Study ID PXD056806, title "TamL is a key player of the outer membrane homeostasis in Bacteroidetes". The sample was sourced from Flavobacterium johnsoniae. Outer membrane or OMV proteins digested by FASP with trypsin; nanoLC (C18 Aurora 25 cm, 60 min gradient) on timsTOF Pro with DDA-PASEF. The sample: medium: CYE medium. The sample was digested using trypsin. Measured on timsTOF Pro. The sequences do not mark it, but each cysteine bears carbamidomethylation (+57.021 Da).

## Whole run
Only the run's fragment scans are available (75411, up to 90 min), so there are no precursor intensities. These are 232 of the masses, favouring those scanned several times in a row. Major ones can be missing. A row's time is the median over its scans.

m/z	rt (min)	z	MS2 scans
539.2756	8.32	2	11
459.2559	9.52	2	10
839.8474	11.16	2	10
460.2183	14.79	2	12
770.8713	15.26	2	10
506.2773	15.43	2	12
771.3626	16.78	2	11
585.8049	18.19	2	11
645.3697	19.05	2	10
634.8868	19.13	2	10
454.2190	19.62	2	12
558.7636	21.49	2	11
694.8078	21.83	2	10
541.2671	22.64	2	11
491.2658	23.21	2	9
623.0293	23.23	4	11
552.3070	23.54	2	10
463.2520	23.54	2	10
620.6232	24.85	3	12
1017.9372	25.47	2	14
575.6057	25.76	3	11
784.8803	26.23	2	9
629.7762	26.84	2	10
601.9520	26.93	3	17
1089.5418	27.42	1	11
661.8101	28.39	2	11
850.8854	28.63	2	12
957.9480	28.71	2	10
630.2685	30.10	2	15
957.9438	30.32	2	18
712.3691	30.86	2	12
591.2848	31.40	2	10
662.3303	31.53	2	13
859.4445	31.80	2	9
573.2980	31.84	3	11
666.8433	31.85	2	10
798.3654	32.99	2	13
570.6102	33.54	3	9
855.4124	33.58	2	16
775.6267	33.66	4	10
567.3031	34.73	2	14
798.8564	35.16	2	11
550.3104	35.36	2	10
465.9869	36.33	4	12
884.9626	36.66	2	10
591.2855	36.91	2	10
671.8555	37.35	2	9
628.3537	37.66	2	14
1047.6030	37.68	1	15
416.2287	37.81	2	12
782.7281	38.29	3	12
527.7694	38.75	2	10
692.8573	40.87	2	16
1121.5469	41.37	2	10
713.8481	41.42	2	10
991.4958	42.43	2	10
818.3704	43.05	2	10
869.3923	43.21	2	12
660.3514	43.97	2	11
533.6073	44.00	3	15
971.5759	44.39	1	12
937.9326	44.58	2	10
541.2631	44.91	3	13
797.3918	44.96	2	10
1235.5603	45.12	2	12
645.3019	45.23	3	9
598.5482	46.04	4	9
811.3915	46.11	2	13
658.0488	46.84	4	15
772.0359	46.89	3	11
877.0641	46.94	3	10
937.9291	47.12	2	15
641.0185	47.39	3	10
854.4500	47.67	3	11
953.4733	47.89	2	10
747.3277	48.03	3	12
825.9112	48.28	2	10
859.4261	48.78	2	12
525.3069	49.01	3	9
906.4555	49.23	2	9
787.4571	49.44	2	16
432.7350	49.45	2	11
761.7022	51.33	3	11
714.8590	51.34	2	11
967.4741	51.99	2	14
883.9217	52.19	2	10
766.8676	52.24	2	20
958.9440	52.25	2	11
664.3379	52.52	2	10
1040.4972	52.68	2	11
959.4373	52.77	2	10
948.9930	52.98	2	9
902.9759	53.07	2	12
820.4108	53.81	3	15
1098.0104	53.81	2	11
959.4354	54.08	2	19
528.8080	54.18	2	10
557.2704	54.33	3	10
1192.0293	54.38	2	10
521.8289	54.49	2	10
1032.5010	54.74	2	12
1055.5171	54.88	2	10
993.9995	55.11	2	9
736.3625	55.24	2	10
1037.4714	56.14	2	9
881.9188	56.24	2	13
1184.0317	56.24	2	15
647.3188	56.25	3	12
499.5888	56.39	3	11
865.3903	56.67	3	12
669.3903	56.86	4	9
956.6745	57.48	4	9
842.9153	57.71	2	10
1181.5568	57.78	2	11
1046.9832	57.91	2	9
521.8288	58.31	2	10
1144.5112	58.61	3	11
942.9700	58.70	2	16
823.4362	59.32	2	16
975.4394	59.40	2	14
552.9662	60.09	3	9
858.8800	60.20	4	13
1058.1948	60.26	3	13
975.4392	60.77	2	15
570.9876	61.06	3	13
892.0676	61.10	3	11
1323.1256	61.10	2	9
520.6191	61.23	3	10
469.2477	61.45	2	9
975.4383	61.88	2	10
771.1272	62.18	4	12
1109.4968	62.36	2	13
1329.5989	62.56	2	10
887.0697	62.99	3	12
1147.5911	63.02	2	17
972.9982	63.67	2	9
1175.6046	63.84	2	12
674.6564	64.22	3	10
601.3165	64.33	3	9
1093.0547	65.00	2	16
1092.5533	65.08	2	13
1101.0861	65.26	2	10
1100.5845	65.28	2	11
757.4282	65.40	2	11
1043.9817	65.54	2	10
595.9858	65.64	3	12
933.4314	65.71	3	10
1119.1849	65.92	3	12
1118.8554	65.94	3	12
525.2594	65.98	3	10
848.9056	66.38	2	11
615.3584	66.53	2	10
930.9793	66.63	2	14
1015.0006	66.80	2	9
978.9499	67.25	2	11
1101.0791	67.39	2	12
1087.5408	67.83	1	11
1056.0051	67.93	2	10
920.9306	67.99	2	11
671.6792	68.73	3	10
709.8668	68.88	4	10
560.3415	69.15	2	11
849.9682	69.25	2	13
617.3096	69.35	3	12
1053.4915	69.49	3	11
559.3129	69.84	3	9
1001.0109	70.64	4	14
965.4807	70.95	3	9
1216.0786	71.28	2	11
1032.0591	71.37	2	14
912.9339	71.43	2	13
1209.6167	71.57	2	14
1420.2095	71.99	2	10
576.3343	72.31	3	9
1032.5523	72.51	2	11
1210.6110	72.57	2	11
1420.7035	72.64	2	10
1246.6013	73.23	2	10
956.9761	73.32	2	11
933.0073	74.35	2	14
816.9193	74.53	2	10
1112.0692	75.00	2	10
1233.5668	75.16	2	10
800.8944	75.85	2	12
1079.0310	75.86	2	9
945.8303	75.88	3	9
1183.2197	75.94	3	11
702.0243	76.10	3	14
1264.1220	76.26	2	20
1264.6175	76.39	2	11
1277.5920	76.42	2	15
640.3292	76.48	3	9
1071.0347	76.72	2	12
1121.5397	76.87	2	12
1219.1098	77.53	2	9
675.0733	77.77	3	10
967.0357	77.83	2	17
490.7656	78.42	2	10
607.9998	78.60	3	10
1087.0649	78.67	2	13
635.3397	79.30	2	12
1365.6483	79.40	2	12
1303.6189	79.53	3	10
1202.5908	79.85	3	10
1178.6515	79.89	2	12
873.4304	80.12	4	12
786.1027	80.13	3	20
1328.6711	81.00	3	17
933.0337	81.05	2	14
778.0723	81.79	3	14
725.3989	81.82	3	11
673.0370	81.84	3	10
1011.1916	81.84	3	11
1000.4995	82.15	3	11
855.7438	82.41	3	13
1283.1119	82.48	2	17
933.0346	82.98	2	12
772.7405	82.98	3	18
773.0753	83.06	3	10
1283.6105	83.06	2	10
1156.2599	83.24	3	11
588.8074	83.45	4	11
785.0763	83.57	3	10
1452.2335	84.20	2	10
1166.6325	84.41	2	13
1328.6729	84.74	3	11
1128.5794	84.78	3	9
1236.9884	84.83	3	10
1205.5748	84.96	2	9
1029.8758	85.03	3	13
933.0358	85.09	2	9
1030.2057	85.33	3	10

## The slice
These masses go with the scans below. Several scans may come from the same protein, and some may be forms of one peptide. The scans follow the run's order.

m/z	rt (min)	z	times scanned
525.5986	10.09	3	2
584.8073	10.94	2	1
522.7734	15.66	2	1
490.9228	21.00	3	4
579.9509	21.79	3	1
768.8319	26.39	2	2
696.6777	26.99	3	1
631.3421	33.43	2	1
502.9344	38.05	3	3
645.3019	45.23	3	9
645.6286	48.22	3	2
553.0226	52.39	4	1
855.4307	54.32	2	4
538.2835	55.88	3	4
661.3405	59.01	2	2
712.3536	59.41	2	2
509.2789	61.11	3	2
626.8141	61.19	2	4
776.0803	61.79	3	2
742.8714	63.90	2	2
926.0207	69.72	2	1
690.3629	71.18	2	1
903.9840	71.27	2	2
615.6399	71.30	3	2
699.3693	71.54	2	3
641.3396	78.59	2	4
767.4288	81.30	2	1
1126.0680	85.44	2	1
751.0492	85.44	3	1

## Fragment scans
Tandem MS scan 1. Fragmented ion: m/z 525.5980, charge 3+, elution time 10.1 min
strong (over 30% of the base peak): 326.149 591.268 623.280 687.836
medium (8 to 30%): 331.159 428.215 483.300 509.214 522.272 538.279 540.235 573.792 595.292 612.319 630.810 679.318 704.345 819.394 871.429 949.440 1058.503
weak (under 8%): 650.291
Peak labels: 591.268 y5 | 704.345 y6 +I | 538.279 y9²⁺ +KEN | 573.792 y10²⁺ +A | 630.810 y11²⁺ +N | 687.836 y12²⁺ +N | 871.429 b8 | 331.159 y3-H2O | 1058.503 y9-NH3 | 679.318 y12-NH3²⁺
Assignment: SLNNAKENINQDSK
How sure: 0.90

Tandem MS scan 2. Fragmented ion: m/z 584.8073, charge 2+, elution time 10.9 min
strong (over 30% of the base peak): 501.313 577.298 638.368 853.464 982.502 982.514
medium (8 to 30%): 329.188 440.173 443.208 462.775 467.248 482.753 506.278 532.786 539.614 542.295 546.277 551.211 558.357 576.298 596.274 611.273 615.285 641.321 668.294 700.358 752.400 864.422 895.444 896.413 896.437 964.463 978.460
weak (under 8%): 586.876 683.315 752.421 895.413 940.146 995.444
Peak labels: 501.313 y4 | 638.368 y5 +H | 752.421 y6 +N | 853.464 y7 +T | 982.502 y8 +E | 668.294 b6 | 895.413 b8 +NI | 482.753 y8-H2O²⁺ | 532.786 y9-NH3²⁺ | 576.298 prec-NH3²⁺
Assignment: SVETNHNIVR
How sure: 0.99

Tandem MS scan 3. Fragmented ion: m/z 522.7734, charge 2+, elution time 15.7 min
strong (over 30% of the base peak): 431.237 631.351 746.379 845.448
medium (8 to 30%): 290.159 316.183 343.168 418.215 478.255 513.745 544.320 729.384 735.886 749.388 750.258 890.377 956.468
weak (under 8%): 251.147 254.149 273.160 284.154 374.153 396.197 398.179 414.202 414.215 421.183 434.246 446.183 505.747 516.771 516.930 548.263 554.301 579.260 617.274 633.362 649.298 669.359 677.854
Peak labels: 431.237 y4 | 544.320 y5 +I | 631.351 y6 +S | 316.183 y6²⁺ | 746.379 y7 +D | 845.448 y8 +V | 414.202 b4 | 478.255 y9-H2O²⁺
Assignment: AQVDSIAQGR
How sure: 0.99

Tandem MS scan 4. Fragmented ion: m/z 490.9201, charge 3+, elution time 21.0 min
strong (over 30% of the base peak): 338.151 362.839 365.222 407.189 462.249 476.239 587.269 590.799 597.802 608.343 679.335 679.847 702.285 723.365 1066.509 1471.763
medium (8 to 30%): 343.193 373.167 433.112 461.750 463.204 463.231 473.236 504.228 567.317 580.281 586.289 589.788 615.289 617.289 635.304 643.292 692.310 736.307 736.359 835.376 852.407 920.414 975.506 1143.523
Peak labels: 365.222 y3 +FAK | 608.343 y5 +KD | 723.365 y6 +D | 852.407 y7 +E | 476.239 y8²⁺ +V | 1066.509 y9 +D | 597.802 y10²⁺ +K | 679.335 y11²⁺ +Y | 835.376 y7-NH3 | 407.189 int YKD
Assignment: LYKDVEDKDFAK
How sure: 0.99

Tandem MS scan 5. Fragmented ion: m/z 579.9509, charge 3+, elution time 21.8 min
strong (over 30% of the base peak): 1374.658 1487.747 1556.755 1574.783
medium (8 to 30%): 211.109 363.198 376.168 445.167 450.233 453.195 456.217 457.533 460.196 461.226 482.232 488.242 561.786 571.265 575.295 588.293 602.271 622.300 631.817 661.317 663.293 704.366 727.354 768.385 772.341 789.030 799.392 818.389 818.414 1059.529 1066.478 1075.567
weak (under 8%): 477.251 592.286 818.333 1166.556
Peak labels: 704.366 y6 | 818.389 y7 +N | 1374.658 y12 | 1487.747 y13 +L | 1574.783 y14 +S | 460.196 y4-NH3 | 1556.755 y14-H2O | 622.300 b11-H2O²⁺ | 445.167 int NQDS
Assignment: YSLNNAKENINQDSK
How sure: 0.90

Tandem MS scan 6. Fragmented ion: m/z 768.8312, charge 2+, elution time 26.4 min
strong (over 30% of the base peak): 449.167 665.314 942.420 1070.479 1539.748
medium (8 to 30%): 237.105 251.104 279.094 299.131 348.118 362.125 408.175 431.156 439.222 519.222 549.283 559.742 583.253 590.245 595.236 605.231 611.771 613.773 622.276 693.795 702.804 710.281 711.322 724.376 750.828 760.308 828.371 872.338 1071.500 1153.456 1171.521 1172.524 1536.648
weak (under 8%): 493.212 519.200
Peak labels: 439.222 y3 +YEK | 665.314 y5 +PE | 828.371 y6 +Y | 942.420 y7 +N | 1070.479 y8 +Q | 1171.521 y9 +T | 711.322 y11²⁺ +YS | 279.094 b2 +DY | 595.236 b5 +STQ | 872.338 b7 +NY | 702.804 y11-NH3²⁺ | 348.118 b3-H2O | 449.167 b4-H2O | 251.104 a2 | 760.308 prec-NH3²⁺ | 1536.648 prec
Assignment: DYSTQNYPEYEK
How sure: 0.99

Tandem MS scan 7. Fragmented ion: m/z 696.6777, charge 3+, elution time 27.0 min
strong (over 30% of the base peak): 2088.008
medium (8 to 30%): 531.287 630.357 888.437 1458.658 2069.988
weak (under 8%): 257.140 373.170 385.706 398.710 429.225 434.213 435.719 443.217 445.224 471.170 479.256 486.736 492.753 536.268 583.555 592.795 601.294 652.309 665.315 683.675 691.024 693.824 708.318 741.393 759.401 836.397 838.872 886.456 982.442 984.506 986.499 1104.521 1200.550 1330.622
Peak labels: 531.287 y4 | 630.357 y5 +V | 759.401 y6 +E | 888.437 y7 +E | 1104.521 y9 +SE | 385.706 b7²⁺ | 443.217 b8²⁺ +D | 984.506 b9 +V | 492.753 b9²⁺ | 536.268 b10²⁺ +S | 665.315 b12²⁺ +EE | 1458.658 b13 +E | 836.397 b15²⁺ +VN | 257.140 y4-H2O²⁺ | 741.393 y6-H2O | 435.719 y7-H2O²⁺ | 434.213 b8-H2O²⁺ | 2088.008 prec | 471.170 int PEED
Assignment: KGTKPEEDVSEEEVNEIR
How sure: 0.99

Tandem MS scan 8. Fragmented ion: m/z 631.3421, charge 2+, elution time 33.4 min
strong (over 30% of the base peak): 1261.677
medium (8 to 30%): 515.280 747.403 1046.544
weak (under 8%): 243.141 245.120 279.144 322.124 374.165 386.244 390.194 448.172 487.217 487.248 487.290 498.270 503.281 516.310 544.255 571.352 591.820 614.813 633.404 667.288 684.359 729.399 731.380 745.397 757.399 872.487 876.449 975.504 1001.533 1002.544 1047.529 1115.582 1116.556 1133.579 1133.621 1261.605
Peak labels: 390.194 y3 +ENK | 503.281 y4 +L | 747.403 y6 +PF | 876.449 y7 +E | 975.504 y8 +V | 1046.544 y9 +A | 1133.579 y10 +S | 386.244 b4 | 515.280 b5 +E | 872.487 b8 +PFL | 1001.533 b9 +E | 1115.582 b10 +N | 729.399 y6-H2O | 1116.556 y10-NH3 | 1261.677 prec | 1002.544 b9 M+1
Assignment: KSAVEPFLENK
How sure: 0.99

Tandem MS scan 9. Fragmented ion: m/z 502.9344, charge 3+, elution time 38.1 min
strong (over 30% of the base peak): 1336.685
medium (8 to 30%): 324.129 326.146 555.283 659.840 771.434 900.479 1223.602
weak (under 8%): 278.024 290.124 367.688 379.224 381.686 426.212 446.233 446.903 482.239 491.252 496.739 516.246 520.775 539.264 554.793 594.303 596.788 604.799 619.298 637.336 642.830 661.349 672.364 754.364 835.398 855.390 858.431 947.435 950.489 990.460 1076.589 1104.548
Peak labels: 672.364 y6 | 771.434 y7 +V | 900.479 y8 +E | 554.793 y10²⁺ +AH | 1223.602 y11 +D | 1336.685 y12 +L | 446.233 y12³⁺ | 637.336 b12²⁺ | 659.840 y12-H2O²⁺ | 324.129 int DAH | 326.146 int STH
Assignment: GILDAHEVSTHISK
How sure: 0.99

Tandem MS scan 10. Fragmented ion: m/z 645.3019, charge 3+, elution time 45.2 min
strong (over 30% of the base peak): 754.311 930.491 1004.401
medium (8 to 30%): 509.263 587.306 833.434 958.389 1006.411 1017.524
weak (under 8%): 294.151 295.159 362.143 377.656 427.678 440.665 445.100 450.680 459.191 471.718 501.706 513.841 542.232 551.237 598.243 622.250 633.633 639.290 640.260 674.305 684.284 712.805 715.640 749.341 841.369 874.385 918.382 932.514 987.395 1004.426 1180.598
Peak labels: 587.306 y5 | 294.151 y5²⁺ | 833.434 y7 +FV | 930.491 y8 +P | 1017.524 y9 +S | 509.263 y9²⁺ | 1180.598 y10 +Y | 640.260 b6 | 754.311 b7 +N | 377.656 b7²⁺ | 459.191 b8²⁺ +Y | 1004.401 b9 +S | 551.237 b10²⁺ +P | 674.305 b12²⁺ +FV | 622.250 b6-H2O | 450.680 b8-NH3²⁺ | 987.395 b9-NH3 | 542.232 b10-H2O²⁺ | 639.290 prec-H2O³⁺
Assignment: THENSANYSPFVPVDEK
How sure: 0.90

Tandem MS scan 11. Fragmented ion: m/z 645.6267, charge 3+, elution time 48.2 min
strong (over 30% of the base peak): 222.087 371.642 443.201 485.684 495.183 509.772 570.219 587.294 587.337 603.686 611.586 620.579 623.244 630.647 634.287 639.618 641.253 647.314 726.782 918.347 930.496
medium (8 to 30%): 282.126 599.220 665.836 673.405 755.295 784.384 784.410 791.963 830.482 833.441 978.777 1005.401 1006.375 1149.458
Relative to scan 10, this peptide measures about 0.97 Da heavier. Shared peaks include scan 10's y5, y7 and y8. Moved by the same mass: scan 10's b7 to 755.295.
Peak labels: 587.294 y5 | 833.441 y7 +FV | 930.496 y8 +P | 570.219 b5 | 641.253 b6 +A | 755.295 b7 +N | 918.347 b8 +Y | 1005.401 b9 +S | 623.244 b6-H2O | 639.618 prec-H2O³⁺
Assignment: THEN[+0.9840]SANYSPFVPVDEK
How sure: 0.80

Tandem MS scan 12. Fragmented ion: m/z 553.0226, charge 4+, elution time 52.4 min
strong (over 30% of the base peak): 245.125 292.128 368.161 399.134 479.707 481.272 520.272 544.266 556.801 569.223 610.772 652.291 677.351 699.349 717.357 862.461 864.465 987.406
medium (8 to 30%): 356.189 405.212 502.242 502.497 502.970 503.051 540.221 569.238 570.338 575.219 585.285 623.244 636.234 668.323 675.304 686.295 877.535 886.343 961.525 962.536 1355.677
Peak labels: 862.461 y7 | 961.525 y8 +V | 481.272 y8²⁺ | 368.161 b3 +THE | 569.238 b5 +NS | 623.244 b6-NH3 | 405.212 int EKF
Assignment: THENSANYSPFVPVDEKFK
How sure: 0.60

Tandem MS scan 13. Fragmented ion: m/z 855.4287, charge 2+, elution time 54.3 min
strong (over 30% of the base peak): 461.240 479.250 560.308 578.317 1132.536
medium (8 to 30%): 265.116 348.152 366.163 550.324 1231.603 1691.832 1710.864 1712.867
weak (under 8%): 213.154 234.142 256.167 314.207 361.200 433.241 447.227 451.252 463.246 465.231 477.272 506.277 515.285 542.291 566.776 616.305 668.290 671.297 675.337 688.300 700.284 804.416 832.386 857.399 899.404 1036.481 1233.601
Peak labels: 234.142 y2 +SK | 1132.536 y10 | 566.776 y10²⁺ | 1231.603 y11 +V | 616.305 y11²⁺ | 265.116 b2 +TY | 366.163 b3 +T | 479.250 b4 +I | 578.317 b5 +V | 804.416 b7 +PE | 348.152 b3-H2O | 461.240 b4-H2O | 560.308 b5-H2O | 451.252 a4 | 550.324 a5 | 314.207 int TIV | 477.272 int YTIV
Assignment: TYTIVPEDEEVTVSK
How sure: 0.90

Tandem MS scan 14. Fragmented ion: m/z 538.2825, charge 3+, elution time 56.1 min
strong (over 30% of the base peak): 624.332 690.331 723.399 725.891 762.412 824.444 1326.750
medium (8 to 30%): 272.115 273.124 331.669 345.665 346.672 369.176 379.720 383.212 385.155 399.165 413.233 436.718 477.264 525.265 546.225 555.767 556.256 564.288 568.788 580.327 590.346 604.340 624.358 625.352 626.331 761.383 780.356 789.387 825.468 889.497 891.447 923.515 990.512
Peak labels: 477.264 y4 | 624.332 y5 +F | 723.399 y6 +V | 824.444 y7 +T | 923.515 y8 +V | 345.665 b5²⁺ | 789.387 b6 +V | 568.788 b9²⁺ +TVF | 436.718 b7-H2O²⁺ | 399.165 int DPW
Assignment: YKDPWVTVFSDKK
How sure: 0.90

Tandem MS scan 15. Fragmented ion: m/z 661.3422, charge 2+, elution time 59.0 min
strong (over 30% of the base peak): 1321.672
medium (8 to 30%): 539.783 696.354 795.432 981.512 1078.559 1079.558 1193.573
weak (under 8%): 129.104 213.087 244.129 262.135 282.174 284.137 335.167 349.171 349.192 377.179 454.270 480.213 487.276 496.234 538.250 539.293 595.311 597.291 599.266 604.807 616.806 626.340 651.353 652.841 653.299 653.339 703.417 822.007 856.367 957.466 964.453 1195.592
Peak labels: 262.135 y2 +DK | 349.171 y3 +S | 496.234 y4 +F | 595.311 y5 +V | 696.354 y6 +T | 795.432 y7 +V | 981.512 y8 +W | 1078.559 y9 +P | 539.783 y9²⁺ | 1193.573 y10 +D | 597.291 y10²⁺ | 244.129 b2 +KD | 626.340 b5 +PWV | 652.841 prec-NH3²⁺ | 1321.672 prec | 653.339 prec-NH3²⁺ M+1
Assignment: KDPWVTVFSDK
How sure: 0.99

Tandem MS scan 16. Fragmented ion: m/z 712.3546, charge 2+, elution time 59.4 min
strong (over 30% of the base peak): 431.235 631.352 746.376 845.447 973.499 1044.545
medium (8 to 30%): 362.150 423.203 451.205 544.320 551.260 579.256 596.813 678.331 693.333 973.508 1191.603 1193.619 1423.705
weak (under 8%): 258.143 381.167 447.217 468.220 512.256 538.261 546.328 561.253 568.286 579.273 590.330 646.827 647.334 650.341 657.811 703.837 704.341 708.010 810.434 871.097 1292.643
Against scan 3, this peptide measures about 379.16 Da heavier. Recurring here: that scan's y4, y5, y6, y7 and y8.
Peak labels: 431.235 y4 | 544.320 y5 +I | 631.352 y6 +S | 746.376 y7 +D | 845.447 y8 +V | 973.508 y9 +Q | 1044.545 y10 +A | 1191.603 y11 +F | 1292.643 y12 +T | 646.827 y12²⁺ | 451.205 b4 | 579.256 b5 +Q | 678.331 b6 +V | 362.150 b3-H2O | 561.253 b5-H2O | 423.203 a4 | 551.260 a5 | 703.837 prec-NH3²⁺ | 1423.705 prec | 647.334 y12²⁺ M+1 | 704.341 prec-NH3²⁺ M+1
Assignment: MTFAQVDSIAQGR
How sure: 0.99

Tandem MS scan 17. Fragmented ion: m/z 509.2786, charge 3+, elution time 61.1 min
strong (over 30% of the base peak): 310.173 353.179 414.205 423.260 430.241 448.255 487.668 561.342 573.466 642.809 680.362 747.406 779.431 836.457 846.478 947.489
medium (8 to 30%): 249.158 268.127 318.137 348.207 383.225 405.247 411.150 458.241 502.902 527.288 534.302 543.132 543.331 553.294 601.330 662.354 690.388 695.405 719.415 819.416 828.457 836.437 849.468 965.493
Peak labels: 310.173 y2 +YK | 423.260 y3 +I | 680.362 y5 +EQ | 779.431 y6 +V | 836.457 y7 +G | 965.493 y8 +E | 448.255 b4 | 561.342 b5 +L | 690.388 b6 +E | 747.406 b7 +G | 846.478 b8 +V | 662.354 y5-H2O | 819.416 y7-NH3 | 947.489 y8-H2O | 430.241 b4-H2O | 543.331 b5-H2O | 828.457 b8-H2O | 719.415 a7
Assignment: KAFTLEGVEQIYK
How sure: 0.99

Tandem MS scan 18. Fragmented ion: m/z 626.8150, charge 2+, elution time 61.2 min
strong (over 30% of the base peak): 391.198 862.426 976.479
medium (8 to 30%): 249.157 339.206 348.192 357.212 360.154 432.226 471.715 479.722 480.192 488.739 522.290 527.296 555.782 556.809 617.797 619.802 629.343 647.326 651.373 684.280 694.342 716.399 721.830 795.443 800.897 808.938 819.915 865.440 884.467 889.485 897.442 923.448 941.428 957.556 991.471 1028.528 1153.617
Peak labels: 522.290 y4 | 694.342 y6 +GD | 862.426 y8 +PA | 976.479 y9 +N | 488.739 y9²⁺ | 391.198 b3 +YLN | 941.428 b9-H2O | 249.157 a2 | 617.797 prec-H2O²⁺
Assignment: YLNPAGDLDFK
How sure: 0.70

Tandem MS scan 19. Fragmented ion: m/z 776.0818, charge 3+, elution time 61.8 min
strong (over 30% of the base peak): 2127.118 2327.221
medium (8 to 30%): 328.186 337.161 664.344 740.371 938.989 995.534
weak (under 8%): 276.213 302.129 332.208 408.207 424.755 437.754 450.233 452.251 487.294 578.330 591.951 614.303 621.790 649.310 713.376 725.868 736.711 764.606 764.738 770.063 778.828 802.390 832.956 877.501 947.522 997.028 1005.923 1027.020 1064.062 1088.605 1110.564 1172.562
Peak labels: 725.868 y12²⁺ | 938.989 y16²⁺ | 995.534 y17²⁺ +L | 2127.118 y18 +H | 1064.062 y18²⁺ | 337.161 b3 +AQH | 664.344 b6 +LVD | 947.522 b9 +IVA | 328.186 int LVD
Assignment: AQHLVDIVAYEDVYHNAIKK
How sure: 0.90

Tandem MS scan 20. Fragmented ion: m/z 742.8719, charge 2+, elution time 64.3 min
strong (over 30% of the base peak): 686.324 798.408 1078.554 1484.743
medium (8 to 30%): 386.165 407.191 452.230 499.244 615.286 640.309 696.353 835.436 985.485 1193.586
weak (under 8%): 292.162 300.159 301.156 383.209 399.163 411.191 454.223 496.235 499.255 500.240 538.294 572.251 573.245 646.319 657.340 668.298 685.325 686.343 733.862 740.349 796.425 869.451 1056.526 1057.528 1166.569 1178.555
Peak labels: 452.230 y3 +YNR | 615.286 y4 +Y | 686.324 y5 +A | 985.485 y7 +WI | 1056.526 y8 +A | 300.159 b3 +IGE | 499.255 b5 +QA | 685.325 b6 +W | 798.408 b7 +I | 869.451 b8 +A | 411.191 b4-NH3 | 668.298 b6-NH3 | 1178.555 b10-NH3 | 733.862 prec-NH3²⁺ | 386.165 int GEQA | 1057.528 y8 M+1
Assignment: IGEQAWIAYYNR with an M+1 precursor
How sure: 0.90

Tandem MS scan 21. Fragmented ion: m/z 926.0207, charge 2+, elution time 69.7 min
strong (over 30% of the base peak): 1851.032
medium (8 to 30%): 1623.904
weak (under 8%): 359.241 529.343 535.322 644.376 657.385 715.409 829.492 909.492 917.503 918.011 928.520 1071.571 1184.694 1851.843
Peak labels: 359.241 y3 +LAR | 529.343 y5 +GL | 644.376 y6 +N[+0.9840] | 715.409 y7 +A | 1071.571 y10 +NEI | 1623.904 y15 | 917.503 prec-NH3²⁺ | 1851.032 prec | 918.011 prec-NH3²⁺ M+1
Assignment: NIPVDKLNEIAN[+0.9840]GLLAR
How sure: 0.90

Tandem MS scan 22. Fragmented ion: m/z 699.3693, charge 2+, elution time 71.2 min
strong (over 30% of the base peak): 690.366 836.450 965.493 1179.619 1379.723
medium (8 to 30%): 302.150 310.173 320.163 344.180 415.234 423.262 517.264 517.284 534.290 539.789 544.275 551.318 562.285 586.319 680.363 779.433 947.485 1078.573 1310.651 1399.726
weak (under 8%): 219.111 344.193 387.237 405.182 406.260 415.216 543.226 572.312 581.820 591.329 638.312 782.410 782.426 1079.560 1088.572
Against scan 17, this peptide measures about 128.09 Da lighter. The peaks in common include that scan's y2, y3, y5, y6, y7 and y8. Shifted by that mass: that scan's b4 to 320.163 (b3 here), b6 to 562.285 (b5 here).
Peak labels: 310.173 y2 +YK | 423.262 y3 +I | 551.318 y4 +Q | 680.363 y5 +E | 779.433 y6 +V | 836.450 y7 +G | 965.493 y8 +E | 1078.573 y9 +L | 539.789 y9²⁺ | 1179.619 y10 +T | 219.111 b2 +AF | 320.163 b3 +T | 562.285 b5 +LE | 1088.572 b10 | 534.290 y4-NH3 | 947.485 y8-H2O | 302.150 b3-H2O | 415.234 b4-H2O | 544.275 b5-H2O | 690.366 prec-H2O²⁺ | 344.180 int TLE
Assignment: AFTLEGVEQIYK
How sure: 0.99

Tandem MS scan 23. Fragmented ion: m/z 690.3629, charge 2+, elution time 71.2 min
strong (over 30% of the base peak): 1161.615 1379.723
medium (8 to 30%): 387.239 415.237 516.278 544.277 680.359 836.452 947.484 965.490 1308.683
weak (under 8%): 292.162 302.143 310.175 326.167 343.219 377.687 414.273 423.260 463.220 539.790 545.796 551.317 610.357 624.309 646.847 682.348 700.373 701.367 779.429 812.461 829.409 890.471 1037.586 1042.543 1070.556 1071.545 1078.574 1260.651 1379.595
Compared with scan 22, the neutral mass is about 18.01 Da lighter. Recurring here: that scan's y3, y4, y5, y6, y7, y8, y9 and y9²⁺. Shifted by that mass: that scan's b5 to 544.277, b10 to 1070.556, y10 to 1161.615.
Peak labels: 310.175 y2 +YK | 423.260 y3 +I | 551.317 y4 +Q | 680.359 y5 +E | 779.429 y6 +V | 836.452 y7 +G | 965.490 y8 +E | 1078.574 y9 +L | 539.790 y9²⁺ | 1161.615 y10 +T[-18.0106] | 1308.683 y11 +F | 415.237 b4 | 544.277 b5 +E | 700.373 b7 +GV | 829.409 b8 +E | 1070.556 b10 +QI | 947.484 y8-H2O | 682.348 b7-H2O | 387.239 a4 | 516.278 a5 | 1379.723 prec
Assignment: AFT[-18.0106]LEGVEQIYK
How sure: 0.90

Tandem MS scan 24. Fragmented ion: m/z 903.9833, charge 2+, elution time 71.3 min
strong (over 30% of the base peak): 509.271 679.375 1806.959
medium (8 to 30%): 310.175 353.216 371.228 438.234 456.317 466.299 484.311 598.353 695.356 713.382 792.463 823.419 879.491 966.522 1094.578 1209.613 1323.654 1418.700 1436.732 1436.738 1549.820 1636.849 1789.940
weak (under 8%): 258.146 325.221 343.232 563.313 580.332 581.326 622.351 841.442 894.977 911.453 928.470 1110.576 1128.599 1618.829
Peak labels: 310.175 y2 +YK | 438.234 y3 +Q | 509.271 y4 +A | 622.351 y5 +L | 679.375 y6 +G | 792.463 y7 +L | 879.491 y8 +S | 966.522 y9 +S | 1094.578 y10 +Q | 1209.613 y11 +D | 1323.654 y12 +N | 1436.738 y13 +L | 1549.820 y14 +I | 1636.849 y15 +S | 258.146 b3 +GIS | 371.228 b4 +I | 484.311 b5 +L | 598.353 b6 +N | 713.382 b7 +D | 841.442 b8 +Q | 928.470 b9 +S | 1618.829 y15-H2O | 353.216 b4-H2O | 466.299 b5-H2O | 581.326 b6-NH3 | 911.453 b9-NH3 | 1110.576 b11-H2O | 343.232 a4 | 456.317 a5 | 894.977 prec-H2O²⁺ | 1806.959 prec
Assignment: GISILNDQSSLGLAQYK
How sure: 0.99

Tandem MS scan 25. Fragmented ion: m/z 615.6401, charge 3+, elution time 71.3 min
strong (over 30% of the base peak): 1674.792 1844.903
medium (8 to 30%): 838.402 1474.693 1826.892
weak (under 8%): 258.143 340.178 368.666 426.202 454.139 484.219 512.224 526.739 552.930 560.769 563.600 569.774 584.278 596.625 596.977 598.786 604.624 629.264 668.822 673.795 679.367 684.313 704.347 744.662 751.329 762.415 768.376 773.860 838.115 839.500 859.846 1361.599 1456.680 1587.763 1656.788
Peak labels: 679.367 y6 | 1361.599 y12 | 1474.693 y13 +L | 1587.763 y14 +I | 1674.792 y15 +S | 258.143 b3 +GIS | 751.329 b7 | 1456.680 y13-H2O | 1656.788 y15-H2O | 1844.903 prec
Assignment: GISILNDQSSLGLAQYK + a calcium ion in place of two protons (+37.947 Da) (site open)
How sure: 0.40

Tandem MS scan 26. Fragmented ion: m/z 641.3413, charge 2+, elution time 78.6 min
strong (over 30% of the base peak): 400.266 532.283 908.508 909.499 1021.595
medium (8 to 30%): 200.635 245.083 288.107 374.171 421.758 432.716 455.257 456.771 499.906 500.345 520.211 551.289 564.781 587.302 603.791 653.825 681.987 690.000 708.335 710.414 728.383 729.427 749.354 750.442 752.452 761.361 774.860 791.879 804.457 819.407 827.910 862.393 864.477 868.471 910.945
Peak labels: 750.442 y6 | 908.508 y8 +SA | 1021.595 y9 +I | 374.171 b3 +MEI | 804.457 y7-NH3
Assignment: MEISALLETFK
How sure: 0.90

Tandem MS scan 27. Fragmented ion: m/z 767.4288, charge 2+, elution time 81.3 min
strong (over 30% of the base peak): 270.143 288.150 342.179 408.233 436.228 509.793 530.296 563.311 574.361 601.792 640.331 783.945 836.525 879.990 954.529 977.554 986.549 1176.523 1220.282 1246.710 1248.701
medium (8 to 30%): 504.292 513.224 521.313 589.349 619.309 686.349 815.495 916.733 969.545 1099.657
Peak labels: 815.495 y7 | 986.549 y9 +NG | 1099.657 y10 +I | 1246.710 y11 +F | 288.150 b3 +SSI | 270.143 b3-H2O | 530.296 b5-H2O
Assignment: SSIFINGILDN[+0.9840]LVK
How sure: 0.65
Alternative assignments: SSIFIN[+0.9840]GILDNLVK 0.05

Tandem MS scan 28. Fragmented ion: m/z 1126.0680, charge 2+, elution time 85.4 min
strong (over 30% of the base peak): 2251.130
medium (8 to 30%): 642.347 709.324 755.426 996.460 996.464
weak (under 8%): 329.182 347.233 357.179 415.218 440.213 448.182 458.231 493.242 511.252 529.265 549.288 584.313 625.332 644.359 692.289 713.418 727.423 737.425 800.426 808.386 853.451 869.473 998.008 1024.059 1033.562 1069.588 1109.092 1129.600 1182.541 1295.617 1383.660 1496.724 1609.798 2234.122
Peak labels: 347.233 y3 +ISK | 549.288 y5 +SD | 709.324 y6 +C | 808.386 y7 +V | 996.464 y9 +ST | 1182.541 y10 +W | 1295.617 y11 +I | 1496.724 y13 +NS | 1609.798 y14 +L | 357.179 b3 +EQV | 458.231 b4 +T | 529.265 b5 +A | 642.347 b6 +L | 755.426 b7 +L | 869.473 b8 +N | 1069.588 b10 +SI | 692.289 y6-NH3 | 440.213 b4-H2O | 511.252 b5-H2O | 737.425 b7-H2O | 329.182 a3 | 2251.130 prec
Assignment: EQVTALLNSIWSTVCSDISK
How sure: 0.99

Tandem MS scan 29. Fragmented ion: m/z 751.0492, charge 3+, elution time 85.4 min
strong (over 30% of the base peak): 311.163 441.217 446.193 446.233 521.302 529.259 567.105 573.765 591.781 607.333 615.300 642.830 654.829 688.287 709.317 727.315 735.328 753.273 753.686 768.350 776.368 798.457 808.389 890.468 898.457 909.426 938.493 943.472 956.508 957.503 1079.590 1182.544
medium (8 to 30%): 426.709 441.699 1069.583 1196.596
Same neutral mass as scan 28, in a different charge state and at about the same time. Shared peaks include scan 28's b5, b10, y6, y7 and y10.
Peak labels: 709.317 y6 | 808.389 y7 +V | 909.426 y8 +T | 1182.544 y10 +WS | 591.781 y10²⁺ | 529.259 b5 | 956.508 b9 | 1069.583 b10 +I | 938.493 b9-H2O
Assignment: EQVTALLNSIWSTVCSDISK
How sure: 0.90

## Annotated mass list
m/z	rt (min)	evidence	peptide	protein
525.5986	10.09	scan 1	SLNNAKENINQDSK	Outer membrane lipoprotein-sorting protein (A0A1M5Q2X5)
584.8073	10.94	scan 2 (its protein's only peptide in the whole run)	SVETNHNIVR	Catechol 2,3-dioxygenase (A0A1M5N2A4) (rests on one peptide)
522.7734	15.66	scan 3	AQVDSIAQGR	Protease-4 (A0A1M5G010)
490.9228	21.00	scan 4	LYKDVEDKDFAK	NusB antitermination factor (A0A1M5PV24)
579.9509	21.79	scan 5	YSLNNAKENINQDSK	Outer membrane lipoprotein-sorting protein (A0A1M5Q2X5)
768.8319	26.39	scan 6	DYSTQNYPEYEK	Protease-4 (A0A1M5G010)
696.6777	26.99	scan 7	KGTKPEEDVSEEEVNEIR	DinB-like domain-containing protein (A5FM01)
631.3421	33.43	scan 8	KSAVEPFLENK	Protease-4 (A0A1M5G010)
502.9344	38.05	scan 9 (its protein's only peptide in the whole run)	GILDAHEVSTHISK	Phosphohistidine phosphatase (A0A1M5IBK5) (rests on one peptide)
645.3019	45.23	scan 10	THENSANYSPFVPVDEK	Protease-4 (A0A1M5G010)
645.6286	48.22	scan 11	THEN[+0.9840]SANYSPFVPVDEK (uncertain)	Protease-4 (A0A1M5G010), if the peptide is right
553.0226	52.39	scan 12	THENSANYSPFVPVDEKFK (uncertain)	Protease-4 (A0A1M5G010), if the peptide is right
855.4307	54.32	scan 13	TYTIVPEDEEVTVSK	Outer membrane lipoprotein-sorting protein (A0A1M5Q2X5)
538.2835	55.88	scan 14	YKDPWVTVFSDKK	Protease-4 (A0A1M5G010)
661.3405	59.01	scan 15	KDPWVTVFSDK	Protease-4 (A0A1M5G010)
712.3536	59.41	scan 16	MTFAQVDSIAQGR	Protease-4 (A0A1M5G010)
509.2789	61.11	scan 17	KAFTLEGVEQIYK	Protease-4 (A0A1M5G010)
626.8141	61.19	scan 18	YLNPAGDLDFK (uncertain)	Protease-4 (A0A1M5G010), if the peptide is right
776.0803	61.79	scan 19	AQHLVDIVAYEDVYHNAIKK	Protease-4 (A0A1M5G010)
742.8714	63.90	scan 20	IGEQAWIAYYNR with an M+1 precursor	RagB/SusD domain protein (A5FMX2)
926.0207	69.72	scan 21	NIPVDKLNEIAN[+0.9840]GLLAR	Protease-4 (A0A1M5G010)
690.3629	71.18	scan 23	AFT[-18.0106]LEGVEQIYK	Protease-4 (A0A1M5G010)
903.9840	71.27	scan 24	GISILNDQSSLGLAQYK	Protease-4 (A0A1M5G010)
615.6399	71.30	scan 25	GISILNDQSSLGLAQYK plus a calcium ion in place of two protons (+37.947 Da), site not determined (only a guess)	Protease-4 (A0A1M5G010), if the peptide is right
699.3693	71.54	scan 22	AFTLEGVEQIYK	Protease-4 (A0A1M5G010)
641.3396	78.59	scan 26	MEISALLETFK	Acetolactate synthase small subunit (A0A1M5ST35)
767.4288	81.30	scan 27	SSIFINGILDN[+0.9840]LVK (uncertain)	NusB antitermination factor (A0A1M5PV24), if the peptide is right
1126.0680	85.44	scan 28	EQVTALLNSIWSTVCSDISK	Protease-4 (A0A1M5G010)
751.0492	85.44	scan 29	EQVTALLNSIWSTVCSDISK	Protease-4 (A0A1M5G010)

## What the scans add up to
- Scans 1, 5 and 13: 3 peptides of Outer membrane lipoprotein-sorting protein (SAMN05444388_106153, A0A1M5Q2X5). These scans cover residues 64-78 and 104-118 of its 230 residues.
- Scans 3, 6, 8, 10, 14, 15, 16, 17, 19, 21, 22, 23, 24, 28 and 29: 13 peptides of Protease-4 (SAMN05444388_101194, A0A1M5G010). These scans cover residues 61-73, 95-111, 188-198, 205-224, 227-243, 250-269, 432-448, 450-462, 474-486 and 520-531 of its 585 residues. Scans 11, 12, 18 and 25 may belong here too.